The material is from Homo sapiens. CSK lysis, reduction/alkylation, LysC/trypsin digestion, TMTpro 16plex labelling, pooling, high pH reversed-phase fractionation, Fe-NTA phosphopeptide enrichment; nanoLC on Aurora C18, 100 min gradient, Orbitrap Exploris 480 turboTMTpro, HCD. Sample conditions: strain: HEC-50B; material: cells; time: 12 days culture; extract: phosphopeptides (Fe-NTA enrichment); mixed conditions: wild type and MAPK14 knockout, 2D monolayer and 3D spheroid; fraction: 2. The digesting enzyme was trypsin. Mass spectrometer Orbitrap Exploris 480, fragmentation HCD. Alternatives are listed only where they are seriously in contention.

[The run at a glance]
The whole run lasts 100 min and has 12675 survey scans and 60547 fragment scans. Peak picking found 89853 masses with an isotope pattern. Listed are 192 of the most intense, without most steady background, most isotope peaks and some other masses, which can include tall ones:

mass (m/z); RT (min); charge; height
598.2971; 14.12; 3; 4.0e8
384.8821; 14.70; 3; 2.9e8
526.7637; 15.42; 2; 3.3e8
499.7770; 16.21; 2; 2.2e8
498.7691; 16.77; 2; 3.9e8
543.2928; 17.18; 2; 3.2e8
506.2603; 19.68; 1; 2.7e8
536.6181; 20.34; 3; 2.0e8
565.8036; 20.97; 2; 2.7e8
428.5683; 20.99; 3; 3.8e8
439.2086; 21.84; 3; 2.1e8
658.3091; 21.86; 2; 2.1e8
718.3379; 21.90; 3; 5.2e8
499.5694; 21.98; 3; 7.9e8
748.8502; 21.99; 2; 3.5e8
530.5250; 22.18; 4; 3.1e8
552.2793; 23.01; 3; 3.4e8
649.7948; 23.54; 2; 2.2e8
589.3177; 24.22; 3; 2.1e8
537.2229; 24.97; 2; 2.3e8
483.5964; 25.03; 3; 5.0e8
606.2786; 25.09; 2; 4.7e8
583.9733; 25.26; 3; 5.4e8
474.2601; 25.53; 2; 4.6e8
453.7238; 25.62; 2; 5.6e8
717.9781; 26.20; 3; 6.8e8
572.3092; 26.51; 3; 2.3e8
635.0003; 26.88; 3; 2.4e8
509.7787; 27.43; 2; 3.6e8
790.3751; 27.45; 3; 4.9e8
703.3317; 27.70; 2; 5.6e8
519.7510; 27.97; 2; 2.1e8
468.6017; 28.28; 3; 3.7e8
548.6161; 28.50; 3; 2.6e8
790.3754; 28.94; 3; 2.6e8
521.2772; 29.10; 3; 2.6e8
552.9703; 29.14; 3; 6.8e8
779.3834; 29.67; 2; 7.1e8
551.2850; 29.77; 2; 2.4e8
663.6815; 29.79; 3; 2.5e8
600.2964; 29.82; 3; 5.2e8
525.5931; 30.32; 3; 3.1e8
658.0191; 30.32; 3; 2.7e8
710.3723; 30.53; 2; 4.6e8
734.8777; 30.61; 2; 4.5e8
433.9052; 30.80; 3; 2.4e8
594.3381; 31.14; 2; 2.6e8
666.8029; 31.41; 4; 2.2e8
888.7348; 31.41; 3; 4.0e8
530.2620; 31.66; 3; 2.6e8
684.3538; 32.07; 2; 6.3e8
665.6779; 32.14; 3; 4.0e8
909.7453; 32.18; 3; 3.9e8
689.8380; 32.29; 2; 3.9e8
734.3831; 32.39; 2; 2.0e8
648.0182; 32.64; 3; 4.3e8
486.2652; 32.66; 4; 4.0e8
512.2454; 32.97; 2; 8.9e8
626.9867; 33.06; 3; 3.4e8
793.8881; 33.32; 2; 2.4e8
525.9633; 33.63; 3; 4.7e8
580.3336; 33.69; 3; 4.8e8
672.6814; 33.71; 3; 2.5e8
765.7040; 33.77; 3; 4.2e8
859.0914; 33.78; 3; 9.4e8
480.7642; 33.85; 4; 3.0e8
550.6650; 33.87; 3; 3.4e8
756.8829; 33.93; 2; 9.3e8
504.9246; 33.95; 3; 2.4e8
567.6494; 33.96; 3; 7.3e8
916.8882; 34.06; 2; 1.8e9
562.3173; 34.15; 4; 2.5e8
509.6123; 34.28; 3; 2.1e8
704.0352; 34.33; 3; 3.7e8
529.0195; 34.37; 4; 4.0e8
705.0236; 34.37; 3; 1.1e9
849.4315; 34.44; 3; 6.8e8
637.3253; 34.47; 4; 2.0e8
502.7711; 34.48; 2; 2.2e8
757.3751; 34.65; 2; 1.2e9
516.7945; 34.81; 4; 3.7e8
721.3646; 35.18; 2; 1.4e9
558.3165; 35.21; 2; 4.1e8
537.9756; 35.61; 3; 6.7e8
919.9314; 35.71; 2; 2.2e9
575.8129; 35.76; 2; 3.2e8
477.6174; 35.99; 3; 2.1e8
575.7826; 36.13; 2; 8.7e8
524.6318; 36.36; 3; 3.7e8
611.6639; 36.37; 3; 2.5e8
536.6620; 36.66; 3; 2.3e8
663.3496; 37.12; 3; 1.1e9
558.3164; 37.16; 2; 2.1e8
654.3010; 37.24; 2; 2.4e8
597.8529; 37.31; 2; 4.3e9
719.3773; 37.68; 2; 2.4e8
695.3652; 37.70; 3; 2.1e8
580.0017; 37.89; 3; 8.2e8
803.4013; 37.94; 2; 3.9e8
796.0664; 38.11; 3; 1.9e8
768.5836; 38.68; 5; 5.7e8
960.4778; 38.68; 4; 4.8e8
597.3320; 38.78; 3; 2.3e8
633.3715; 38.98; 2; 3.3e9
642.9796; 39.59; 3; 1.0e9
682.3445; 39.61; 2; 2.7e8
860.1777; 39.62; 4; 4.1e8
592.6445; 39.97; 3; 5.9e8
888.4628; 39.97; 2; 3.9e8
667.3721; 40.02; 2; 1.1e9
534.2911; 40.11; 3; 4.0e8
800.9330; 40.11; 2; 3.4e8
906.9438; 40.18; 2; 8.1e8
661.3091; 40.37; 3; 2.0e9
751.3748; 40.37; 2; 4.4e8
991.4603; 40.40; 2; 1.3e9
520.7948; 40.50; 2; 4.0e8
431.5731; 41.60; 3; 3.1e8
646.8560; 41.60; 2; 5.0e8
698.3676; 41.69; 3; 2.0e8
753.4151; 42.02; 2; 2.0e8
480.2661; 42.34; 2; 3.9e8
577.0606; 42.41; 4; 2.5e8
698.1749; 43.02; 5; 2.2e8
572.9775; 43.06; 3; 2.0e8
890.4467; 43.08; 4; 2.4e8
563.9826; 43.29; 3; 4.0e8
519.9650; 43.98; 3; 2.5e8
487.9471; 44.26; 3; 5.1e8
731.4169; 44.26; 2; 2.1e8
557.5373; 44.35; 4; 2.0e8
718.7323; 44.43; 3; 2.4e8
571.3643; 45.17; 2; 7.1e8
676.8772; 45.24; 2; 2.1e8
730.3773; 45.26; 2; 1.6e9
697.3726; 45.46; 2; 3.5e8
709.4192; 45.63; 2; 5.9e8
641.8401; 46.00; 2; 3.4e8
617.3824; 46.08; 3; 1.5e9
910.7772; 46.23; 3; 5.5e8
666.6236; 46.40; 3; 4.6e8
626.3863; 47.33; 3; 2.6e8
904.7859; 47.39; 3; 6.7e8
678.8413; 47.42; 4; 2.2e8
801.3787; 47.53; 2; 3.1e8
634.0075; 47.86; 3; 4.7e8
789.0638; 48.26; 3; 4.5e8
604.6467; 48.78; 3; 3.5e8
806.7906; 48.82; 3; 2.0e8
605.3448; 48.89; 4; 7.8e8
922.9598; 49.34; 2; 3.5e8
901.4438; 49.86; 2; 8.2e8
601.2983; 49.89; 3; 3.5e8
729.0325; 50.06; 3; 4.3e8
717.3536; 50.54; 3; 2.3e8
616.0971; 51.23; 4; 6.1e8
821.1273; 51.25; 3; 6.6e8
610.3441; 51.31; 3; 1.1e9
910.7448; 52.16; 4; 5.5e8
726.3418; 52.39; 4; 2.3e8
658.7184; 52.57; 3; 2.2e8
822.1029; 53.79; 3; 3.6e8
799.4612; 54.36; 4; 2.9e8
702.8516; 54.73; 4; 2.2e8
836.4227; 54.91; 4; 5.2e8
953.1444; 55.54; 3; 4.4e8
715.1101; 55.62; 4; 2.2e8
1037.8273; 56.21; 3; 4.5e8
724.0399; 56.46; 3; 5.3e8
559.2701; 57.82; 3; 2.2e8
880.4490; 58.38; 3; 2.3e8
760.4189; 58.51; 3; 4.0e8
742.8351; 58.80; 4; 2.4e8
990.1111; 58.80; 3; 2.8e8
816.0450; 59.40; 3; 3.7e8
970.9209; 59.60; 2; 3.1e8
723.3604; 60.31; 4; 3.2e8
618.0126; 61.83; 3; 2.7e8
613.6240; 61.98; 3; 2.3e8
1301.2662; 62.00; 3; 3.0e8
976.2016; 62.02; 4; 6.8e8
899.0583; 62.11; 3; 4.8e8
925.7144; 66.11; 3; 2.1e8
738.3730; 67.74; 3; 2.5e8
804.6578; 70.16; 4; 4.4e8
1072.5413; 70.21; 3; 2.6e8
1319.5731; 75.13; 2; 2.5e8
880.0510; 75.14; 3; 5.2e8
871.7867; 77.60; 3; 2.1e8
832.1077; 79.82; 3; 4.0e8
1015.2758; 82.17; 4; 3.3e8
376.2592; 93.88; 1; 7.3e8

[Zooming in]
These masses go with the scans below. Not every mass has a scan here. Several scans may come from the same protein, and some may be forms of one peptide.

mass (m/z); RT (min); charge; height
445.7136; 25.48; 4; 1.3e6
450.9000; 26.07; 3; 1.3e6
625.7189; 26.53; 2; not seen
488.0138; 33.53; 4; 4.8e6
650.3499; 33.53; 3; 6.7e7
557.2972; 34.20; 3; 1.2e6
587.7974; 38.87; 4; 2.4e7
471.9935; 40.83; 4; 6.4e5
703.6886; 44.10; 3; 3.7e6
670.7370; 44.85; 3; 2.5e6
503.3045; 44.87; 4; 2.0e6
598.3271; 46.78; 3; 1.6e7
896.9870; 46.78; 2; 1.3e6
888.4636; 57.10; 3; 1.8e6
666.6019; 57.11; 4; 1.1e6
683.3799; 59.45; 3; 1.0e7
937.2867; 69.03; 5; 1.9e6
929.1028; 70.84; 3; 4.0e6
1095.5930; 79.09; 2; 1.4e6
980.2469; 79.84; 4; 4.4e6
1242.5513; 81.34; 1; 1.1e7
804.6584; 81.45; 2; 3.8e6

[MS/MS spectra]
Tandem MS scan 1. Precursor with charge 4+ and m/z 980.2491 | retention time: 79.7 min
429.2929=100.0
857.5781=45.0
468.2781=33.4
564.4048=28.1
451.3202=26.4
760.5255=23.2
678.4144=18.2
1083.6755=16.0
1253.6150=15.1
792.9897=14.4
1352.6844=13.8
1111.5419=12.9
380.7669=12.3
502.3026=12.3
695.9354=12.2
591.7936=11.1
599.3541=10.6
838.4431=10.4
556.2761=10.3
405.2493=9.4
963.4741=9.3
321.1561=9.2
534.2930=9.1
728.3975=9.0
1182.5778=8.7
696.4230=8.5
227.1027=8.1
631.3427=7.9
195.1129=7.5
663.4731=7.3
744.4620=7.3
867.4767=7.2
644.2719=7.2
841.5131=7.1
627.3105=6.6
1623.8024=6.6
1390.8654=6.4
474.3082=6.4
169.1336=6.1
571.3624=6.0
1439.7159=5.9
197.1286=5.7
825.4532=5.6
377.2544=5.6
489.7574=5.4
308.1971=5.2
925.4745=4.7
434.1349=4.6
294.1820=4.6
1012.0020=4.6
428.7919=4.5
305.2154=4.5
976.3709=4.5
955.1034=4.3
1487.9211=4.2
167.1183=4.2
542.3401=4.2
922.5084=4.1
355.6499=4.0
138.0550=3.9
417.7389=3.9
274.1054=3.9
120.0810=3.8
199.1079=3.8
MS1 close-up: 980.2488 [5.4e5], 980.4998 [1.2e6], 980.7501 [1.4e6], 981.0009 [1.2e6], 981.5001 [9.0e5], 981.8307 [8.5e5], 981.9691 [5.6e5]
Call: [+304.2071]-YPLC[+57.0215]SADAAVSTT[+79.9663]PPGS[+79.9663]PPPPPPLPEPPVLK[+304.2071]
Reliability: likely
Also possible: [+304.2071]-YPLC[+57.0215]SADAAVST[+79.9663]TPPGS[+79.9663]PPPPPPLPEPPVLK[+304.2071] (unlikely)
The peaks do not settle the modification site.
From: Death-inducer obliterator 1 (DIDO1, Q9BTC0)
Peaks accounted for under the best match:
m/z 451.32: y1
m/z 564.40: y2
m/z 663.47: y3
m/z 760.53: y4
m/z 380.77: y4²⁺
m/z 857.58: y5
m/z 429.29: y5²⁺
m/z 1083.68: y7
m/z 542.34: y7²⁺
m/z 1390.87: y10
m/z 695.94: y10²⁺
m/z 1487.92: y11
m/z 744.46: y11²⁺
m/z 792.99: y12²⁺
m/z 841.51: y13²⁺
m/z 468.28: b1
m/z 678.41: b3
m/z 838.44: b4
m/z 925.47: b5
m/z 1111.54: b7
m/z 1182.58: b8
m/z 1253.62: b9
m/z 1352.68: b10
m/z 1439.72: b11
m/z 1623.80: b13-H3PO4
m/z 167.12: PP-CO internal
m/z 169.13: PV-CO internal
m/z 195.11: PP internal
m/z 197.13: PV internal
m/z 199.11: PE-CO internal
m/z 227.10: PE internal
m/z 274.11: SAD internal
m/z 294.18: PPV internal
m/z 308.20: PPL internal
m/z 405.25: PPPL internal
m/z 434.13: C[+57.0215]SAD internal
m/z 502.30: PPPPL internal
m/z 534.29: PPLPE internal
m/z 599.35: PPPPPL internal
m/z 631.34: PPPLPE internal
m/z 644.27: PLC[+57.0215]SAD internal
m/z 305.22: whole tag

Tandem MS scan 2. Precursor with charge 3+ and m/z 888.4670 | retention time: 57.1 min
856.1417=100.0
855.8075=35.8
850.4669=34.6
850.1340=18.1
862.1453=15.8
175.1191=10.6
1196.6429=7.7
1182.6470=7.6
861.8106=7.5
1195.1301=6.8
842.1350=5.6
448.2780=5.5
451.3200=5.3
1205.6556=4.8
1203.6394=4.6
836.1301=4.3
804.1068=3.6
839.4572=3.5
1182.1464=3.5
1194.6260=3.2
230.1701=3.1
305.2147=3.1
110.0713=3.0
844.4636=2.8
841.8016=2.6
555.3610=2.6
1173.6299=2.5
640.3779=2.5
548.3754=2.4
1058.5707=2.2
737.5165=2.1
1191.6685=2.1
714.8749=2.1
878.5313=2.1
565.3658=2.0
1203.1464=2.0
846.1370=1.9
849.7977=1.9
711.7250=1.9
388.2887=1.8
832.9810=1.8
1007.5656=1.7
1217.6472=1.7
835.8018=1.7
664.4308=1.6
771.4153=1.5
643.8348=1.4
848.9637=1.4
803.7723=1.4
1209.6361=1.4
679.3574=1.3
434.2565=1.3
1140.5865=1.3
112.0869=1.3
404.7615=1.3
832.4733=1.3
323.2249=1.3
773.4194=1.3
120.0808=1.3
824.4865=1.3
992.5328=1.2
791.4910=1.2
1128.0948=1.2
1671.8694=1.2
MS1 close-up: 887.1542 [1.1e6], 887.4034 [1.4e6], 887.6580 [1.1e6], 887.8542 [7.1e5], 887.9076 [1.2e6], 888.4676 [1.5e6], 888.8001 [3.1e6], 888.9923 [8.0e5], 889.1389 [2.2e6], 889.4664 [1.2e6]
Call: [+304.2071]-ENS[+79.9663]REALAEAALESPRPALVR
Reliability: confident
From: Na(+)/H(+) exchange regulatory cofactor NHE-RF1 (NHERF1, O14745)
Peaks accounted for:
m/z 175.12: y1
m/z 555.36: y5
m/z 404.76: y7²⁺
m/z 448.28: y8²⁺
m/z 640.38: y12²⁺
m/z 832.47: y16²⁺
m/z 434.26: b1
m/z 791.49: y7-NH3
m/z 1007.57: y9-NH3
m/z 773.42: b4-H3PO4
m/z 643.83: b9-H3PO4²⁺
m/z 679.36: b10-H3PO4²⁺
m/z 714.87: b11-H3PO4²⁺
m/z 771.42: b12-H3PO4²⁺
m/z 855.81: prec-H3PO4³⁺
m/z 112.09: imm(R-NH3)
m/z 305.21: whole tag
m/z 832.98: y16²⁺ M+1
m/z 856.14: prec-H3PO4³⁺ M+1

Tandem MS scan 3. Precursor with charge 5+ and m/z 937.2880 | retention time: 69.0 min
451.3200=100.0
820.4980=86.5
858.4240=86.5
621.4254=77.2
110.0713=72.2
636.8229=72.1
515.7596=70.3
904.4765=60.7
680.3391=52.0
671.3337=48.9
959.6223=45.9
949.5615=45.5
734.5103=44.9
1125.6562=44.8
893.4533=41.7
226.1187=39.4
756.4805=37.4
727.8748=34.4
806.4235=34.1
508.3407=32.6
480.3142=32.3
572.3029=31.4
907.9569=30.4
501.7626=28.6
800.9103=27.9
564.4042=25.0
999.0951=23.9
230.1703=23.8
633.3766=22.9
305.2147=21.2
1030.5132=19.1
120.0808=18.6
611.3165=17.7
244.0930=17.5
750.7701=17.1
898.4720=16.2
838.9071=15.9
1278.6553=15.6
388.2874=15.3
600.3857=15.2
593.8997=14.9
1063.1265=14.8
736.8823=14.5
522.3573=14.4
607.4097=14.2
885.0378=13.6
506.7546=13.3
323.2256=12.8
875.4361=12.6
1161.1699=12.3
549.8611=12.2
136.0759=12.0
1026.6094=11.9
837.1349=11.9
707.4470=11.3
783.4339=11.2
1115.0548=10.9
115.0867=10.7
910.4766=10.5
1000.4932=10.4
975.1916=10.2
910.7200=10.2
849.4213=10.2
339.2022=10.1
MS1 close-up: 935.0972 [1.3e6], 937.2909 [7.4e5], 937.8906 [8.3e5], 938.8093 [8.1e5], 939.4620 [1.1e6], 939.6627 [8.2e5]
Call: [+304.2071]-RK[+304.2071]PPVPLDWAEVQSQGEETNAS[+79.9663]DQQNEPQLGLK[+304.2071] at M+1
Reliability: unlikely
Also possible: [+304.2071]-RK[+304.2071]PPVPLDWAEVQS[+79.9663]QGEETNASDQQNEPQLGLK[+304.2071] at M+1 (unlikely); [+304.2071]-RK[+304.2071]PPVPLDWAEVQSQGEET[+79.9663]NASDQQNEPQLGLK[+304.2071] at M+1 (unlikely)
The peaks do not settle the modification site.
From: SUMO-activating enzyme subunit 2 (UBA2, Q9UBT2)
Peaks accounted for under the best match:
m/z 451.32: y1
m/z 564.40: y2
m/z 621.43: y3
m/z 734.51: y4
m/z 959.62: y6
m/z 480.31: y6²⁺
m/z 593.90: b5²⁺
m/z 756.48: b8²⁺
m/z 885.04: b10²⁺
m/z 949.56: b11²⁺
m/z 633.38: b11³⁺
m/z 999.10: b12²⁺
m/z 1063.13: b13²⁺
m/z 339.20: PQL internal
m/z 305.21: whole tag

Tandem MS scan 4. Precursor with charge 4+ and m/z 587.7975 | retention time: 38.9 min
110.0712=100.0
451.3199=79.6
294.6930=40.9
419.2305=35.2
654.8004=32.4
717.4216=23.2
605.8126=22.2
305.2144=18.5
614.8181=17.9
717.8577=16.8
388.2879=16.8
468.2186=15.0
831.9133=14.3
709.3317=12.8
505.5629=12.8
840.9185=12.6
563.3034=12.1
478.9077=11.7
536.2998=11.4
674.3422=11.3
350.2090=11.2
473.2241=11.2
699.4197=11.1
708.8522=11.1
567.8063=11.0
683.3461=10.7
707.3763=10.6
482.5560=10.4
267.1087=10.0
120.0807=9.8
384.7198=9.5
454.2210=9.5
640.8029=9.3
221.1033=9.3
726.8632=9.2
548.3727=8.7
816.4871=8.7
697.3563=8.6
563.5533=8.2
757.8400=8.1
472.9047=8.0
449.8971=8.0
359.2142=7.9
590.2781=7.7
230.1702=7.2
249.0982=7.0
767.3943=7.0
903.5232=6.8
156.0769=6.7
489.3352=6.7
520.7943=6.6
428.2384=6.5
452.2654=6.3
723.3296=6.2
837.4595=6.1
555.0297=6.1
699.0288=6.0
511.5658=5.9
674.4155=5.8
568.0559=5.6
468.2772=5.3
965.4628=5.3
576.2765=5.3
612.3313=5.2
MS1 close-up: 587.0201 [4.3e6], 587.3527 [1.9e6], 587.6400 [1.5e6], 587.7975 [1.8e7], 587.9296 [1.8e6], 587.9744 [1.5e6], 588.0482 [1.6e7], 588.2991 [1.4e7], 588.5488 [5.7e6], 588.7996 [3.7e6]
Call: [+304.2071]-YGSRS[+79.9663]PFEHSVEHK[+304.2071]
Reliability: confident
From: Chromodomain-helicase-DNA-binding protein 1 (CHD1, O14646)
Peaks accounted for:
m/z 451.32: y1
m/z 294.69: y2²⁺
m/z 717.42: y3
m/z 359.21: y3²⁺
m/z 816.49: y4
m/z 903.52: y5
m/z 452.27: y5²⁺
m/z 520.79: y6²⁺
m/z 707.38: y9²⁺
m/z 468.28: b1
m/z 612.33: b3
m/z 384.72: b4²⁺
m/z 468.22: b5²⁺
m/z 590.28: b7²⁺
m/z 654.80: b8²⁺
m/z 723.33: b9²⁺
m/z 482.56: b9³⁺
m/z 511.57: b10³⁺
m/z 350.21: y3-H2O²⁺
m/z 837.46: b5-H3PO4
m/z 419.23: b5-H3PO4²⁺
m/z 605.81: b8-H3PO4²⁺
m/z 674.34: b9-H3PO4²⁺
m/z 717.86: b10-H3PO4²⁺
m/z 757.84: b10-H2O²⁺
m/z 767.39: b11-H3PO4²⁺
m/z 831.91: b12-H3PO4²⁺
m/z 563.30: prec-H3PO4⁴⁺
m/z 249.10: EH-H2O internal
m/z 267.11: EH internal
m/z 110.07: imm(H)
m/z 120.08: imm(F)
m/z 305.21: whole tag
m/z 563.55: prec-H3PO4⁴⁺ M+1

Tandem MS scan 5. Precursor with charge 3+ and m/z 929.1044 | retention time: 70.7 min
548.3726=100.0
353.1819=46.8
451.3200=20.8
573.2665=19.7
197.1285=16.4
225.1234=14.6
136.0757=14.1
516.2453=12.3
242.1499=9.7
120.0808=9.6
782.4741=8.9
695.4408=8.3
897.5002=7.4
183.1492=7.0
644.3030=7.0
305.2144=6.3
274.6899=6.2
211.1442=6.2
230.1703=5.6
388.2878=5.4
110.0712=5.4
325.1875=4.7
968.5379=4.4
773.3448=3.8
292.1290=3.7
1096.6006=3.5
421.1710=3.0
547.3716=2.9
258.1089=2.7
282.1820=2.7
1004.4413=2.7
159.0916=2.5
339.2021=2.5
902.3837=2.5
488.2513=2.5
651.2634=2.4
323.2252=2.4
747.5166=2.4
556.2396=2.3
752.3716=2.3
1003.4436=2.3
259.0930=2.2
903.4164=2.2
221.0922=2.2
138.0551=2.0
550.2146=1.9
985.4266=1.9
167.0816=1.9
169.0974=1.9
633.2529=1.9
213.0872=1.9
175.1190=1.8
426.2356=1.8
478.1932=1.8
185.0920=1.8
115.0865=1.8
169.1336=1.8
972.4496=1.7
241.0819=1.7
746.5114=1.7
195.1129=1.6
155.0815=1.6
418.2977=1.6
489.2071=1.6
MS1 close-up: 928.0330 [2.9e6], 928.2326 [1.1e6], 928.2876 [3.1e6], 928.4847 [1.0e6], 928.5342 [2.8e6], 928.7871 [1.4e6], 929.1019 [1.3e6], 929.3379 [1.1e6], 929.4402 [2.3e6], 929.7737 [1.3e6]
Call: [+42.0106]-S[+79.9663]LQYGAEETPLAGSYGAADSFPK[+304.2071]
Reliability: confident
From: Ras-related GTP-binding protein C (RRAGC, Q9HB90)
Peaks accounted for:
m/z 451.32: y1
m/z 548.37: y2
m/z 274.69: y2²⁺
m/z 695.44: y3
m/z 782.47: y4
m/z 897.50: y5
m/z 968.54: y6
m/z 1096.60: y8
m/z 225.12: b2-H3PO4
m/z 353.18: b3-H3PO4
m/z 516.25: b4-H3PO4
m/z 573.27: b5-H3PO4
m/z 644.30: b6-H3PO4
m/z 773.34: b7-H3PO4
m/z 902.38: b8-H3PO4
m/z 1003.44: b9-H3PO4
m/z 183.15: PL-CO internal
m/z 211.14: PL internal
m/z 221.09: YG internal
m/z 241.08: EE-H2O internal
m/z 242.15: LQ internal
m/z 258.11: GAE internal
m/z 259.09: EE internal
m/z 282.18: PLA internal
m/z 292.13: QY internal
m/z 339.20: PLAG internal
m/z 421.17: YGAE internal
m/z 426.24: PLAGS internal
m/z 120.08: imm(F)
m/z 136.08: imm(Y)
m/z 305.21: whole tag
m/z 1004.44: b9-H3PO4 M+1

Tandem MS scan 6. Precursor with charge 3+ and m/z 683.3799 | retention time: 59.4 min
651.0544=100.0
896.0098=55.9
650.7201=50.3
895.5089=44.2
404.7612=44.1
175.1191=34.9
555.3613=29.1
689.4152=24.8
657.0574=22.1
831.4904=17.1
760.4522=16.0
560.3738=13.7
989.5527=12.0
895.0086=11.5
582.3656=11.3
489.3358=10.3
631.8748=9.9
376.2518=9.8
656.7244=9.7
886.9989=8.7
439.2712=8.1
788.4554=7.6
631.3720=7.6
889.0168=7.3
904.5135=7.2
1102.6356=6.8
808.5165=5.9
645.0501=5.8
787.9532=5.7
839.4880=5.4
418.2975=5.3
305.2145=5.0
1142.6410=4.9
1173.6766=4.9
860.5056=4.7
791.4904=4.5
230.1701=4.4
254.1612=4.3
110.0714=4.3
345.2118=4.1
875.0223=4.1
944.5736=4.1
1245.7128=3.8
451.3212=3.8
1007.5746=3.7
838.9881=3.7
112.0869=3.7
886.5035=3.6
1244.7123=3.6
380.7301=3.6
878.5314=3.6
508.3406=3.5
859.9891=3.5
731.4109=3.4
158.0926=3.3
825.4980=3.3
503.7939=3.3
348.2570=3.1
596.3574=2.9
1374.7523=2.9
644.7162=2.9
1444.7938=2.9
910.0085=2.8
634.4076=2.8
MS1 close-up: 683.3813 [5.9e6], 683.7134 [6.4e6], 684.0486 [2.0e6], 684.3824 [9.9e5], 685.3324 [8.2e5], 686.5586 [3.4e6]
Compared with scan 2, this peptide measures about 615.26 Da lighter. The peaks in common include that scan's y1, y5 and y7²⁺.
Call: [+304.2071]-ALAEAALES[+79.9663]PRPALVR
Reliability: confident
From: Na(+)/H(+) exchange regulatory cofactor NHE-RF1 (NHERF1, O14745)
Peaks accounted for:
m/z 175.12: y1
m/z 555.36: y5
m/z 808.52: y7
m/z 404.76: y7²⁺
m/z 376.25: b1
m/z 489.34: b2
m/z 560.37: b3
m/z 689.42: b4
m/z 760.45: b5
m/z 831.49: b6
m/z 944.57: b7
m/z 158.09: y1-NH3
m/z 791.49: y7-NH3
m/z 439.27: y8-H3PO4²⁺
m/z 503.79: y9-H3PO4²⁺
m/z 631.37: y12-H3PO4²⁺
m/z 731.41: y14-H3PO4²⁺
m/z 787.95: y15-H3PO4²⁺
m/z 1142.64: b9-H3PO4
m/z 838.99: b14-H3PO4²⁺
m/z 348.26: a1
m/z 650.72: prec-H3PO4³⁺
m/z 254.16: PR internal
m/z 634.41: PRPALV internal
m/z 112.09: imm(R-NH3)
m/z 305.21: whole tag
m/z 631.87: y12-H3PO4²⁺ M+1
m/z 651.05: prec-H3PO4³⁺ M+1
m/z 788.46: y15-H3PO4²⁺ M+1
m/z 839.49: b14-H3PO4²⁺ M+1

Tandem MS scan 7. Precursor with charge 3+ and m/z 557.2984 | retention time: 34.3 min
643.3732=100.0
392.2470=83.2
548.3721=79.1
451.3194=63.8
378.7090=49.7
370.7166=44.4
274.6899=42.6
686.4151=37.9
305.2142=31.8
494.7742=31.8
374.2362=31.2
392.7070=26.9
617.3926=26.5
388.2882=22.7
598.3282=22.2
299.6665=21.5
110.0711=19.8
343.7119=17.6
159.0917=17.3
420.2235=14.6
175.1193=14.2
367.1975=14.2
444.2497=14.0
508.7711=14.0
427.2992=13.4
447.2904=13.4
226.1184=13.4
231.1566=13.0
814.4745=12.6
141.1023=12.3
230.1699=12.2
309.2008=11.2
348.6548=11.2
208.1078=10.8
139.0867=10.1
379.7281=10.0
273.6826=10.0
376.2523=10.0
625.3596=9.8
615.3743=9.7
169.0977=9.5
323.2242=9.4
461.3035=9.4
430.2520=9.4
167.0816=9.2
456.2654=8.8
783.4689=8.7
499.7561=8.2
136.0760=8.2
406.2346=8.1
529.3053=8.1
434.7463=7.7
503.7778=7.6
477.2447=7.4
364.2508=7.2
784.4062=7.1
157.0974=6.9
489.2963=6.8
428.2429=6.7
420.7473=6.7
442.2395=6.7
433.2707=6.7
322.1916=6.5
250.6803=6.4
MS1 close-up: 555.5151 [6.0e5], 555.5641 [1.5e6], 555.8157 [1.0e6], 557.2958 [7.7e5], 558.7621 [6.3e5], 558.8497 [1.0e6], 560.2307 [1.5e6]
Call: [+304.2071]-SPPGPAGSS[+79.9663]PK[+304.2071]
Reliability: confident
From: Zinc finger protein 408 (ZNF408, Q9H9D4)
Peaks accounted for:
m/z 451.32: y1
m/z 548.37: y2
m/z 274.69: y2²⁺
m/z 392.25: b1
m/z 489.30: b2
m/z 643.37: b4
m/z 617.39: y3-H3PO4
m/z 309.20: y3-H3PO4²⁺
m/z 625.36: b4-H2O
m/z 364.25: a1
m/z 461.30: a2
m/z 615.37: a4
m/z 226.12: GPA internal
m/z 420.22: PPGPA internal
m/z 477.24: PPGPAG internal
m/z 305.21: whole tag

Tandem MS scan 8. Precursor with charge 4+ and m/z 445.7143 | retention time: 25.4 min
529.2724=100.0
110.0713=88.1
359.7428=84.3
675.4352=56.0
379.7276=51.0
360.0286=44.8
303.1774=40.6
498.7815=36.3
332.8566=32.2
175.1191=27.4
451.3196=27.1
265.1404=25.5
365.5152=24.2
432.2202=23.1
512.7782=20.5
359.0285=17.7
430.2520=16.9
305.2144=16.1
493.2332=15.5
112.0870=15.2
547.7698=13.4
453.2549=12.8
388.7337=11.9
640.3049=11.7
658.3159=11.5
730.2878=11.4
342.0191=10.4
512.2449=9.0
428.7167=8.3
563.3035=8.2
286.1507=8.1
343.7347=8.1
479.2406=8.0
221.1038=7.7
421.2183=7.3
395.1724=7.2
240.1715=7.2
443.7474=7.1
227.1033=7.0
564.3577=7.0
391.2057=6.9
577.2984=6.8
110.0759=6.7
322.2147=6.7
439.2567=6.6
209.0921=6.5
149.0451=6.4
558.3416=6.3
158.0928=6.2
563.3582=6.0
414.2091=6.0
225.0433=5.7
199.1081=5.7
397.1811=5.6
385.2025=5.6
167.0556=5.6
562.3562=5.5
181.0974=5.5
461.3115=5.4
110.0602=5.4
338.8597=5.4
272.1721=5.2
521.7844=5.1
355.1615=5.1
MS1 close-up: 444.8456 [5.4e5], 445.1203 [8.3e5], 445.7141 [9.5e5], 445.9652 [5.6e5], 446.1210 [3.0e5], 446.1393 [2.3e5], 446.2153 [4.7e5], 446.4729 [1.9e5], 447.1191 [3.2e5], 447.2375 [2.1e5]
Call: [+304.2071]-RLS[+79.9663]DEHEPEQR
Reliability: confident
From: Lariat debranching enzyme (DBR1, Q9UK59)
Peaks accounted for:
m/z 175.12: y1
m/z 303.18: y2
m/z 432.22: y3
m/z 529.27: y4
m/z 265.14: y4²⁺
m/z 658.32: y5
m/z 461.31: b1
m/z 428.72: b4²⁺
m/z 493.23: b5²⁺
m/z 158.09: y1-NH3
m/z 286.15: y2-NH3
m/z 414.21: y3-H2O
m/z 512.24: y4-NH3
m/z 640.30: y5-H2O
m/z 322.21: b3-H3PO4²⁺
m/z 379.73: b4-H3PO4²⁺
m/z 512.78: b6-H3PO4²⁺
m/z 577.30: b7-H3PO4²⁺
m/z 421.22: prec-H3PO4⁴⁺
m/z 199.11: EP-CO internal
m/z 209.09: EP-H2O internal
m/z 227.10: EP internal
m/z 355.16: PEQ internal
m/z 110.07: imm(H)
m/z 112.09: imm(R-NH3)
m/z 305.21: whole tag

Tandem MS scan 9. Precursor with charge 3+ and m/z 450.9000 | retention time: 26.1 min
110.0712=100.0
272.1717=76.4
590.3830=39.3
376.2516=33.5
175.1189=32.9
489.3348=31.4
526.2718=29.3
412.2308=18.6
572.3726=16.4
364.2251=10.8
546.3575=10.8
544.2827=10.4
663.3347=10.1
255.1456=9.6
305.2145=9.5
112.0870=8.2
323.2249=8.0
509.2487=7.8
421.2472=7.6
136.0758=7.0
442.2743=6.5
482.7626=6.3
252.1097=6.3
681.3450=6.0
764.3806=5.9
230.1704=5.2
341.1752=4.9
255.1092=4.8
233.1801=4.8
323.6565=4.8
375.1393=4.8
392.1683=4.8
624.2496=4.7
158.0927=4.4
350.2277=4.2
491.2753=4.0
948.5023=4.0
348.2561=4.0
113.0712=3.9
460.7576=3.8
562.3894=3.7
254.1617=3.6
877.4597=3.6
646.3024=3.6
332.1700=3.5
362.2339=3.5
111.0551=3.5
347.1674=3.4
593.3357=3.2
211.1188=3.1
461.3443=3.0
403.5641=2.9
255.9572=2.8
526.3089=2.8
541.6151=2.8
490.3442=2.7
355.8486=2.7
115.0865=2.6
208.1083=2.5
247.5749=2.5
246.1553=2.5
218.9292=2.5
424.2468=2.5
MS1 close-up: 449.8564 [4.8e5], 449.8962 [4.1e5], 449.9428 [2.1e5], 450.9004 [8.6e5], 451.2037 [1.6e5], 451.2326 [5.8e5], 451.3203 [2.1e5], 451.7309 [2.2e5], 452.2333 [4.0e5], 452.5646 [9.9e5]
Call: [+304.2071]-ALTHNGT[+79.9663]PR
Reliability: confident
From: Ras-related GTP-binding protein C (RRAGC, Q9HB90)
Peaks accounted for:
m/z 175.12: y1
m/z 272.17: y2
m/z 624.25: y5
m/z 376.25: b1
m/z 489.33: b2
m/z 590.38: b3
m/z 364.23: b4²⁺
m/z 421.25: b5²⁺
m/z 158.09: y1-NH3
m/z 254.16: y2-H2O
m/z 255.15: y2-NH3
m/z 412.23: y4-H3PO4
m/z 526.27: y5-H3PO4
m/z 663.33: y6-H3PO4
m/z 332.17: y6-H3PO4²⁺
m/z 764.38: y7-H3PO4
m/z 877.46: y8-H3PO4
m/z 572.37: b3-H2O
m/z 491.28: b7-H3PO4²⁺
m/z 348.26: a1
m/z 461.34: a2
m/z 562.39: a3
m/z 252.11: HN internal
m/z 110.07: imm(H)
m/z 112.09: imm(R-NH3)
m/z 305.21: whole tag

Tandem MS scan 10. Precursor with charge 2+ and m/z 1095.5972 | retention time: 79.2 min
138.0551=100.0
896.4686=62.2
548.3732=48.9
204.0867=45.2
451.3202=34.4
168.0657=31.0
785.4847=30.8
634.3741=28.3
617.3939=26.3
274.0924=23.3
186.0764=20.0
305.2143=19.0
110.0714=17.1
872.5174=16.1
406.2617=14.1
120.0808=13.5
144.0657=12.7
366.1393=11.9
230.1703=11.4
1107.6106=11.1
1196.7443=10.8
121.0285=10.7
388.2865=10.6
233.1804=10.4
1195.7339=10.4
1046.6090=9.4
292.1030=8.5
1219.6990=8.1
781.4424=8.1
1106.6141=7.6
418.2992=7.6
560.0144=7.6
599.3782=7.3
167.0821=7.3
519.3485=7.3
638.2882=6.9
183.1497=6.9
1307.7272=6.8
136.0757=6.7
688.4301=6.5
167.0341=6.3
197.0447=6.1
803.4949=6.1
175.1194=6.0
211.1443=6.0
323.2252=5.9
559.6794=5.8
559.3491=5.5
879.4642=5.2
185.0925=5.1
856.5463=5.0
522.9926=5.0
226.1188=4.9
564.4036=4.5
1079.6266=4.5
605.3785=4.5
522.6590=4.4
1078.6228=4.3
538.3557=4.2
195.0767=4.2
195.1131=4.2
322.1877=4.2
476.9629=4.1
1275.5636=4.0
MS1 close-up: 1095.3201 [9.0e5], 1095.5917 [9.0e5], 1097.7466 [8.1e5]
Call: [+304.2071]-TLDFDPLLSPAS[+79.9663]PK[+304.2071] at M+1
Reliability: probable
From: Akirin-2 (AKIRIN2, Q53H80)
Peaks accounted for:
m/z 451.32: y1
m/z 548.37: y2
m/z 406.26: b1
m/z 519.35: b2
m/z 634.37: b3
m/z 781.44: b4
m/z 896.47: b5
m/z 1106.61: b7
m/z 1219.70: b8
m/z 617.39: y3-H3PO4
m/z 688.43: y4-H3PO4
m/z 785.48: y5-H3PO4
m/z 872.52: y6-H3PO4
m/z 1195.73: y9-H3PO4
m/z 120.08: imm(F)
m/z 305.21: whole tag
m/z 1107.61: b7 M+1
m/z 1196.74: y9-H3PO4 M+1

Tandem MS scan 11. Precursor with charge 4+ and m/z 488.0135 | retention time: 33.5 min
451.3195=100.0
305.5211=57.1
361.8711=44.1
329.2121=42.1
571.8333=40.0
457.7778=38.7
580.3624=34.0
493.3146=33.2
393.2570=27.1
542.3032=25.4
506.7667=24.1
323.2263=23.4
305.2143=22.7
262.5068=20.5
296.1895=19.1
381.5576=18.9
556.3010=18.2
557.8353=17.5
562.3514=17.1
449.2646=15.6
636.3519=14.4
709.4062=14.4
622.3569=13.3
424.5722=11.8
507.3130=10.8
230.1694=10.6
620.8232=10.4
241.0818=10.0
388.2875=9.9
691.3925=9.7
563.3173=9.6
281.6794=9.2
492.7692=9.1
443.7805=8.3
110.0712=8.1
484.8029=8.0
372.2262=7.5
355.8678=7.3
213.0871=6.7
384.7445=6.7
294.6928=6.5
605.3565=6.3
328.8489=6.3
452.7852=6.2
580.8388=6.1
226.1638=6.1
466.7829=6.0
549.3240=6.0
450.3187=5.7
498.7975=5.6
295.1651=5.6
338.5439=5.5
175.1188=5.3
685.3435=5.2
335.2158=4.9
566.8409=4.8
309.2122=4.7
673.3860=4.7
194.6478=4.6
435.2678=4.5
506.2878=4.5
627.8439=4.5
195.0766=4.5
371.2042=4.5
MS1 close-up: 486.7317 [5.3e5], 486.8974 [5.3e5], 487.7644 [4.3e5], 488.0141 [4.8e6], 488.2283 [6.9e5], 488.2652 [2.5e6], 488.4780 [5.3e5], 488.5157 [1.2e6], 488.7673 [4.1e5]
Call: [+304.2071]-RRVS[+79.9663]EVEEEK[+304.2071]
Reliability: confident
From: U4/U6.U5 tri-snRNP-associated protein 1 (SART1, O43290)
Peaks accounted for:
m/z 451.32: y1
m/z 226.16: y1²⁺
m/z 580.36: y2
m/z 709.41: y3
m/z 309.21: b2²⁺
m/z 295.17: b4³⁺
m/z 506.77: b5²⁺
m/z 556.30: b6²⁺
m/z 371.20: b6³⁺
m/z 620.82: b7²⁺
m/z 685.34: b8²⁺
m/z 562.35: y2-H2O
m/z 281.68: y2-H2O²⁺
m/z 691.39: y3-H2O
m/z 393.26: b4-H3PO4²⁺
m/z 457.78: b5-H3PO4²⁺
m/z 507.31: b6-H3PO4²⁺
m/z 571.83: b7-H3PO4²⁺
m/z 636.35: b8-H3PO4²⁺
m/z 305.21: whole tag

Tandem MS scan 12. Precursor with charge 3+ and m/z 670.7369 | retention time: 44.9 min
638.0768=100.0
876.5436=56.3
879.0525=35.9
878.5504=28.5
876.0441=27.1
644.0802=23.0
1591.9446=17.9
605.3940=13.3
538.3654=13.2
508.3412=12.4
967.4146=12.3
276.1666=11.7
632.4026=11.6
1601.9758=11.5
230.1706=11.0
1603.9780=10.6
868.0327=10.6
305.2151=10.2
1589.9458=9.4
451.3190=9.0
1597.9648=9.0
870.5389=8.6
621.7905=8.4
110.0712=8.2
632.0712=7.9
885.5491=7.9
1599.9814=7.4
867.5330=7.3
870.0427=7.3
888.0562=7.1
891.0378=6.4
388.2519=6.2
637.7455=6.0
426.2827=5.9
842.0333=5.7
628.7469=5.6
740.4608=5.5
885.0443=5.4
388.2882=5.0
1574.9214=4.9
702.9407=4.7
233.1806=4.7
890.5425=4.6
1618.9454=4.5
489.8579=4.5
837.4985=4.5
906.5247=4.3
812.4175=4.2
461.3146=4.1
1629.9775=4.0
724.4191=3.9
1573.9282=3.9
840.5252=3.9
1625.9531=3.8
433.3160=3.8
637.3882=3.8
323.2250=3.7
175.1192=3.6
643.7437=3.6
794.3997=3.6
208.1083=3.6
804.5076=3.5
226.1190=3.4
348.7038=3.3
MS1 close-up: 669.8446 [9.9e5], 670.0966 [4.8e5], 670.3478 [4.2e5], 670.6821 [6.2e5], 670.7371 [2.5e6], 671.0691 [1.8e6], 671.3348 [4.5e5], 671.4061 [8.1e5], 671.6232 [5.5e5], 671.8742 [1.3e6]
Call: [+304.2071]-RK[+304.2071]LS[+79.9663]LSEGK[+304.2071]
Reliability: confident
From: Cytokine-like nuclear factor N-PAC (GLYR1, Q49A26)
Peaks accounted for:
m/z 451.32: y1
m/z 508.34: y2
m/z 637.39: y3
m/z 724.42: y4
m/z 837.50: y5
m/z 461.31: b1
m/z 906.52: y6-H3PO4
m/z 538.37: b4-H3PO4²⁺
m/z 702.94: b7-H3PO4²⁺
m/z 433.32: a1
m/z 638.08: prec-H3PO4³⁺
m/z 305.22: whole tag

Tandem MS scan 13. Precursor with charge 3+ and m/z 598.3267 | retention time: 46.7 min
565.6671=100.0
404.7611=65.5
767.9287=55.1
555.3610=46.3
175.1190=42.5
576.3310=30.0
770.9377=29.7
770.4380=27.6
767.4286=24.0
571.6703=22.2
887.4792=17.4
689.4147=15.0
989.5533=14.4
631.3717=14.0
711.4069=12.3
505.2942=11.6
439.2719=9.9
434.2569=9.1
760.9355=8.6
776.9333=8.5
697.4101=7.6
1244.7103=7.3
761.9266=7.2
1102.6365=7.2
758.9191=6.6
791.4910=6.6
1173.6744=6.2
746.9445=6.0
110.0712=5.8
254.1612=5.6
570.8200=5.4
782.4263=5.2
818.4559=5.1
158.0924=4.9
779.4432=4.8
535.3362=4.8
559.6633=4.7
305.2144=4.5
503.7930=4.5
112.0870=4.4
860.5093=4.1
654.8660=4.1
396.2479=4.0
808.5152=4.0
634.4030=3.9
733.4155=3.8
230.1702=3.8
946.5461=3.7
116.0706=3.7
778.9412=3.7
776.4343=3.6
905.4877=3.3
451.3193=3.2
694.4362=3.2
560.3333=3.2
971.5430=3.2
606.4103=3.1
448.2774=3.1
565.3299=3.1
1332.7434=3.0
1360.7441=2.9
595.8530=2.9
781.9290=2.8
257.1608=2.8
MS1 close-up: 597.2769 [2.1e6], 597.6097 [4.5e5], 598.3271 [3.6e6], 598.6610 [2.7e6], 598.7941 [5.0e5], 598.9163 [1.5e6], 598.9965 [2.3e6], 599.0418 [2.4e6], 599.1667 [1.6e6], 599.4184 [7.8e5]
Against scan 6, this peptide measures about 255.16 Da lighter. The peaks in common include that scan's y1, y5, y7 and y7²⁺. Shifted by that mass: scan 6's b4 to 434.26 (b1 here), b5 to 505.29 (b2 here), b6 to 576.33 (b3 here), b7 to 689.41 (b4 here).
Call: [+304.2071]-EAALES[+79.9663]PRPALVR
Reliability: confident
From: Na(+)/H(+) exchange regulatory cofactor NHE-RF1 (NHERF1, O14745)
Peaks accounted for:
m/z 175.12: y1
m/z 555.36: y5
m/z 808.52: y7
m/z 404.76: y7²⁺
m/z 434.26: b1
m/z 505.29: b2
m/z 576.33: b3
m/z 689.41: b4
m/z 818.46: b5
m/z 158.09: y1-NH3
m/z 257.16: y2-NH3
m/z 694.44: y6-NH3
m/z 791.49: y7-NH3
m/z 396.25: y7-NH3²⁺
m/z 439.27: y8-H3PO4²⁺
m/z 503.79: y9-H3PO4²⁺
m/z 560.33: y10-H3PO4²⁺
m/z 595.85: y11-H3PO4²⁺
m/z 631.37: y12-H3PO4²⁺
m/z 887.48: b6-H3PO4
m/z 570.82: b8-H3PO4²⁺
m/z 654.87: b10-H3PO4²⁺
m/z 711.41: b11-H3PO4²⁺
m/z 760.94: b12-H3PO4²⁺
m/z 565.67: prec-H3PO4³⁺
m/z 254.16: PR internal
m/z 535.34: PRPAL internal
m/z 634.40: PRPALV internal
m/z 112.09: imm(R-NH3)
m/z 305.21: whole tag

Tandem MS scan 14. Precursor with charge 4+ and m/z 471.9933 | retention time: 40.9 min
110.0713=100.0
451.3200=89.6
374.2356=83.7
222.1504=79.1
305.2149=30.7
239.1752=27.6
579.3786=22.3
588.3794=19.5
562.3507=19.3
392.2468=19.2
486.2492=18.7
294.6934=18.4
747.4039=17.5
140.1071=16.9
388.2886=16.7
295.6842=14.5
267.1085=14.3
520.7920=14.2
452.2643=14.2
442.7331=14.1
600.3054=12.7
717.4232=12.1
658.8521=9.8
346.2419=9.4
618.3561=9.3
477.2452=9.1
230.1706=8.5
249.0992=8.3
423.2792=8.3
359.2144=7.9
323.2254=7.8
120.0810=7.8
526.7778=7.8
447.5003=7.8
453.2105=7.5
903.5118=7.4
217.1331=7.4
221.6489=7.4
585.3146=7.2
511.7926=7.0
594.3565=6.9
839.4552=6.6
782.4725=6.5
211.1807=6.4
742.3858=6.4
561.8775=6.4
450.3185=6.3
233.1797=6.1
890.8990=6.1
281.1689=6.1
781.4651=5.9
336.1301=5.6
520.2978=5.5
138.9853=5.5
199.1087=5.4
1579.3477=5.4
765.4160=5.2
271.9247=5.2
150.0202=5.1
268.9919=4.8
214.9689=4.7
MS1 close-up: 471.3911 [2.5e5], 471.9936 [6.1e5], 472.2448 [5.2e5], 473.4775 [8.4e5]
Relative to scan 4, this peptide measures about 463.22 Da lighter. Shared peaks include that scan's y1, y2²⁺, y3, y3²⁺, y5²⁺ and y6²⁺.
Call: [+304.2071]-S[+79.9663]PFEHSVEHK[+304.2071]
Reliability: confident
From: Chromodomain-helicase-DNA-binding protein 1 (CHD1, O14646)
Peaks accounted for:
m/z 451.32: y1
m/z 588.38: y2
m/z 294.69: y2²⁺
m/z 717.42: y3
m/z 359.21: y3²⁺
m/z 452.26: y5²⁺
m/z 520.79: y6²⁺
m/z 585.31: y7²⁺
m/z 658.85: y8²⁺
m/z 511.79: y6-H2O²⁺
m/z 618.36: b3-H3PO4
m/z 747.40: b4-H3PO4
m/z 442.73: b5-H3PO4²⁺
m/z 486.25: b6-H3PO4²⁺
m/z 600.31: b8-H3PO4²⁺
m/z 447.50: prec-H3PO4⁴⁺
m/z 249.10: EH-H2O internal
m/z 267.11: EH internal
m/z 453.21: EHSV internal
m/z 110.07: imm(H)
m/z 120.08: imm(F)
m/z 305.21: whole tag

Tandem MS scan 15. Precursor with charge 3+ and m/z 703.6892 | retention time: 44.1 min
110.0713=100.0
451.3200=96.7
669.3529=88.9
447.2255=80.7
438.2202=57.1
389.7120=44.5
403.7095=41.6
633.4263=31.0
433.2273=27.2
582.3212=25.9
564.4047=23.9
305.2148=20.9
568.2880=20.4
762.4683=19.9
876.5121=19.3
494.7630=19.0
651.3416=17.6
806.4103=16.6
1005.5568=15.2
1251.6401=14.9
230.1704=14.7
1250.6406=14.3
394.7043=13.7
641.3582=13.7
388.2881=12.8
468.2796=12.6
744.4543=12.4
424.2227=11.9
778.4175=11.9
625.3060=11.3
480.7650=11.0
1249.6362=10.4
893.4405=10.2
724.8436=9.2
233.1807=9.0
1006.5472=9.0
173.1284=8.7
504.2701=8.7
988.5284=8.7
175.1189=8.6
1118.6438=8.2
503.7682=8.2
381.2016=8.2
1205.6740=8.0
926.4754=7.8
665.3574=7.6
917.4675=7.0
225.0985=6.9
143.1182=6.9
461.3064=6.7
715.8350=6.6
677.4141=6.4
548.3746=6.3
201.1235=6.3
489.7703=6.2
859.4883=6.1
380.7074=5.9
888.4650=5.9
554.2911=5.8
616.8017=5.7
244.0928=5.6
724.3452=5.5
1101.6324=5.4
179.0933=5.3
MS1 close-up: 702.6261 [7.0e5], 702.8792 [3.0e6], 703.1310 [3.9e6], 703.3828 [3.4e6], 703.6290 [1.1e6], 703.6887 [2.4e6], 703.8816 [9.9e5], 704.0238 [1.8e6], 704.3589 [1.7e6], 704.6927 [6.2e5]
Call: [+304.2071]-YNSHSLENES[+79.9663]IK[+304.2071]
Reliability: confident
From: Myotubularin (MTM1, Q13496)
Peaks accounted for:
m/z 451.32: y1
m/z 564.40: y2
m/z 468.28: b1
m/z 582.32: b2
m/z 669.35: b3
m/z 806.41: b4
m/z 403.71: b4²⁺
m/z 893.44: b5
m/z 447.23: b5²⁺
m/z 503.77: b6²⁺
m/z 568.29: b7²⁺
m/z 625.31: b8²⁺
m/z 633.43: y3-H3PO4
m/z 762.47: y4-H3PO4
m/z 876.51: y5-H3PO4
m/z 1005.56: y6-H3PO4
m/z 1118.64: y7-H3PO4
m/z 1205.67: y8-H3PO4
m/z 651.34: b3-H2O
m/z 394.70: b4-H2O²⁺
m/z 438.22: b5-H2O²⁺
m/z 494.76: b6-H2O²⁺
m/z 616.80: b8-NH3²⁺
m/z 724.35: b10-H3PO4²⁺
m/z 641.36: a3
m/z 778.42: a4
m/z 173.13: SL-CO internal
m/z 201.12: SL internal
m/z 225.10: SH internal
m/z 244.09: EN internal
m/z 110.07: imm(H)
m/z 305.21: whole tag
m/z 504.27: b6²⁺ M+1
m/z 724.84: b10-H3PO4²⁺ M+1

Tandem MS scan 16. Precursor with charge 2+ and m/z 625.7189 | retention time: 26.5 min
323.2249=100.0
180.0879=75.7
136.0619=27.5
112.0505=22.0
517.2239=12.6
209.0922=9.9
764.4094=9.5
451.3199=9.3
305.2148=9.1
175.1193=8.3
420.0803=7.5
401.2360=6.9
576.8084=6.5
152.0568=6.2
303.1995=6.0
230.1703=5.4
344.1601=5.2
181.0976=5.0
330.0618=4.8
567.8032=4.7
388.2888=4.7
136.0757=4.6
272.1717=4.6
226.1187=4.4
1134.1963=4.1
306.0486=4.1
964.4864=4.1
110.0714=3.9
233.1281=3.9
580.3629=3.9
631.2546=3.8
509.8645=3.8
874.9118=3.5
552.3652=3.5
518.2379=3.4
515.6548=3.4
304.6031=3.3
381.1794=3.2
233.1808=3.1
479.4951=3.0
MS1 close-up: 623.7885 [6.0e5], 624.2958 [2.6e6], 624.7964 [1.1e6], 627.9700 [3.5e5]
Call: unassigned

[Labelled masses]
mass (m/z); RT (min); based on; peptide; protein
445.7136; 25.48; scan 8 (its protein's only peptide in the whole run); [+304.2071]-RLS[+79.9663]DEHEPEQR; DBR1 (rests on one peptide)
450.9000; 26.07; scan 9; [+304.2071]-ALTHNGT[+79.9663]PR; RRAGC
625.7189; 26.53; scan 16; no label; -
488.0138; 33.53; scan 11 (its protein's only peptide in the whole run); [+304.2071]-RRVS[+79.9663]EVEEEK[+304.2071]; SART1 (rests on one peptide)
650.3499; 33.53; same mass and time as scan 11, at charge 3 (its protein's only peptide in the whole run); [+304.2071]-RRVS[+79.9663]EVEEEK[+304.2071]; SART1 (rests on one peptide)
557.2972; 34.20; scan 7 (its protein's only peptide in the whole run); [+304.2071]-SPPGPAGSS[+79.9663]PK[+304.2071]; ZNF408 (rests on one peptide)
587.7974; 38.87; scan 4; [+304.2071]-YGSRS[+79.9663]PFEHSVEHK[+304.2071]; CHD1
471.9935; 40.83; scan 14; [+304.2071]-S[+79.9663]PFEHSVEHK[+304.2071]; CHD1
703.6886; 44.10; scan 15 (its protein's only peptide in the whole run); [+304.2071]-YNSHSLENES[+79.9663]IK[+304.2071]; MTM1 (rests on one peptide)
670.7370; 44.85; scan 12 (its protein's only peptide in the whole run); [+304.2071]-RK[+304.2071]LS[+79.9663]LSEGK[+304.2071]; GLYR1 (rests on one peptide)
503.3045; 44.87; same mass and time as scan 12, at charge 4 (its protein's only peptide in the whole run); [+304.2071]-RK[+304.2071]LS[+79.9663]LSEGK[+304.2071]; GLYR1 (rests on one peptide)
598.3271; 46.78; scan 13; [+304.2071]-EAALES[+79.9663]PRPALVR; NHERF1
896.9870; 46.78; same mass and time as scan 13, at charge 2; [+304.2071]-EAALES[+79.9663]PRPALVR; NHERF1
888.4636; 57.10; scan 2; [+304.2071]-ENS[+79.9663]REALAEAALESPRPALVR; NHERF1
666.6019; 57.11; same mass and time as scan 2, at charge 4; [+304.2071]-ENS[+79.9663]REALAEAALESPRPALVR; NHERF1
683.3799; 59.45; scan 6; [+304.2071]-ALAEAALES[+79.9663]PRPALVR; NHERF1
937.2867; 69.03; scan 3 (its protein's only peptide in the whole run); [+304.2071]-RK[+304.2071]PPVPLDWAEVQSQGEETNAS[+79.9663]DQQNEPQLGLK[+304.2071] at M+1 (site uncertain); UBA2 (rests on one peptide)
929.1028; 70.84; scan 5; [+42.0106]-S[+79.9663]LQYGAEETPLAGSYGAADSFPK[+304.2071]; RRAGC
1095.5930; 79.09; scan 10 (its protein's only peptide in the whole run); [+304.2071]-TLDFDPLLSPAS[+79.9663]PK[+304.2071] at M+1; AKIRIN2 (rests on one peptide)
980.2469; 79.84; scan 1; [+304.2071]-YPLC[+57.0215]SADAAVSTT[+79.9663]PPGS[+79.9663]PPPPPPLPEPPVLK[+304.2071] (site uncertain); DIDO1
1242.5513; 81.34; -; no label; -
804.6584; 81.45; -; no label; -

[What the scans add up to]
- Scans 2, 6 and 13: 3 peptides of Na(+)/H(+) exchange regulatory cofactor NHE-RF1 (NHERF1, O14745). These scans cover residues 267-287 of its 358 residues.
- Scans 4 and 14: 2 peptides of Chromodomain-helicase-DNA-binding protein 1 (CHD1, O14646). These scans cover residues 1685-1698 of its 1710 residues.
- Scans 5 and 9: 2 peptides of Ras-related GTP-binding protein C (RRAGC, Q9HB90). These scans cover residues 2-24 and 388-396 of its 399 residues.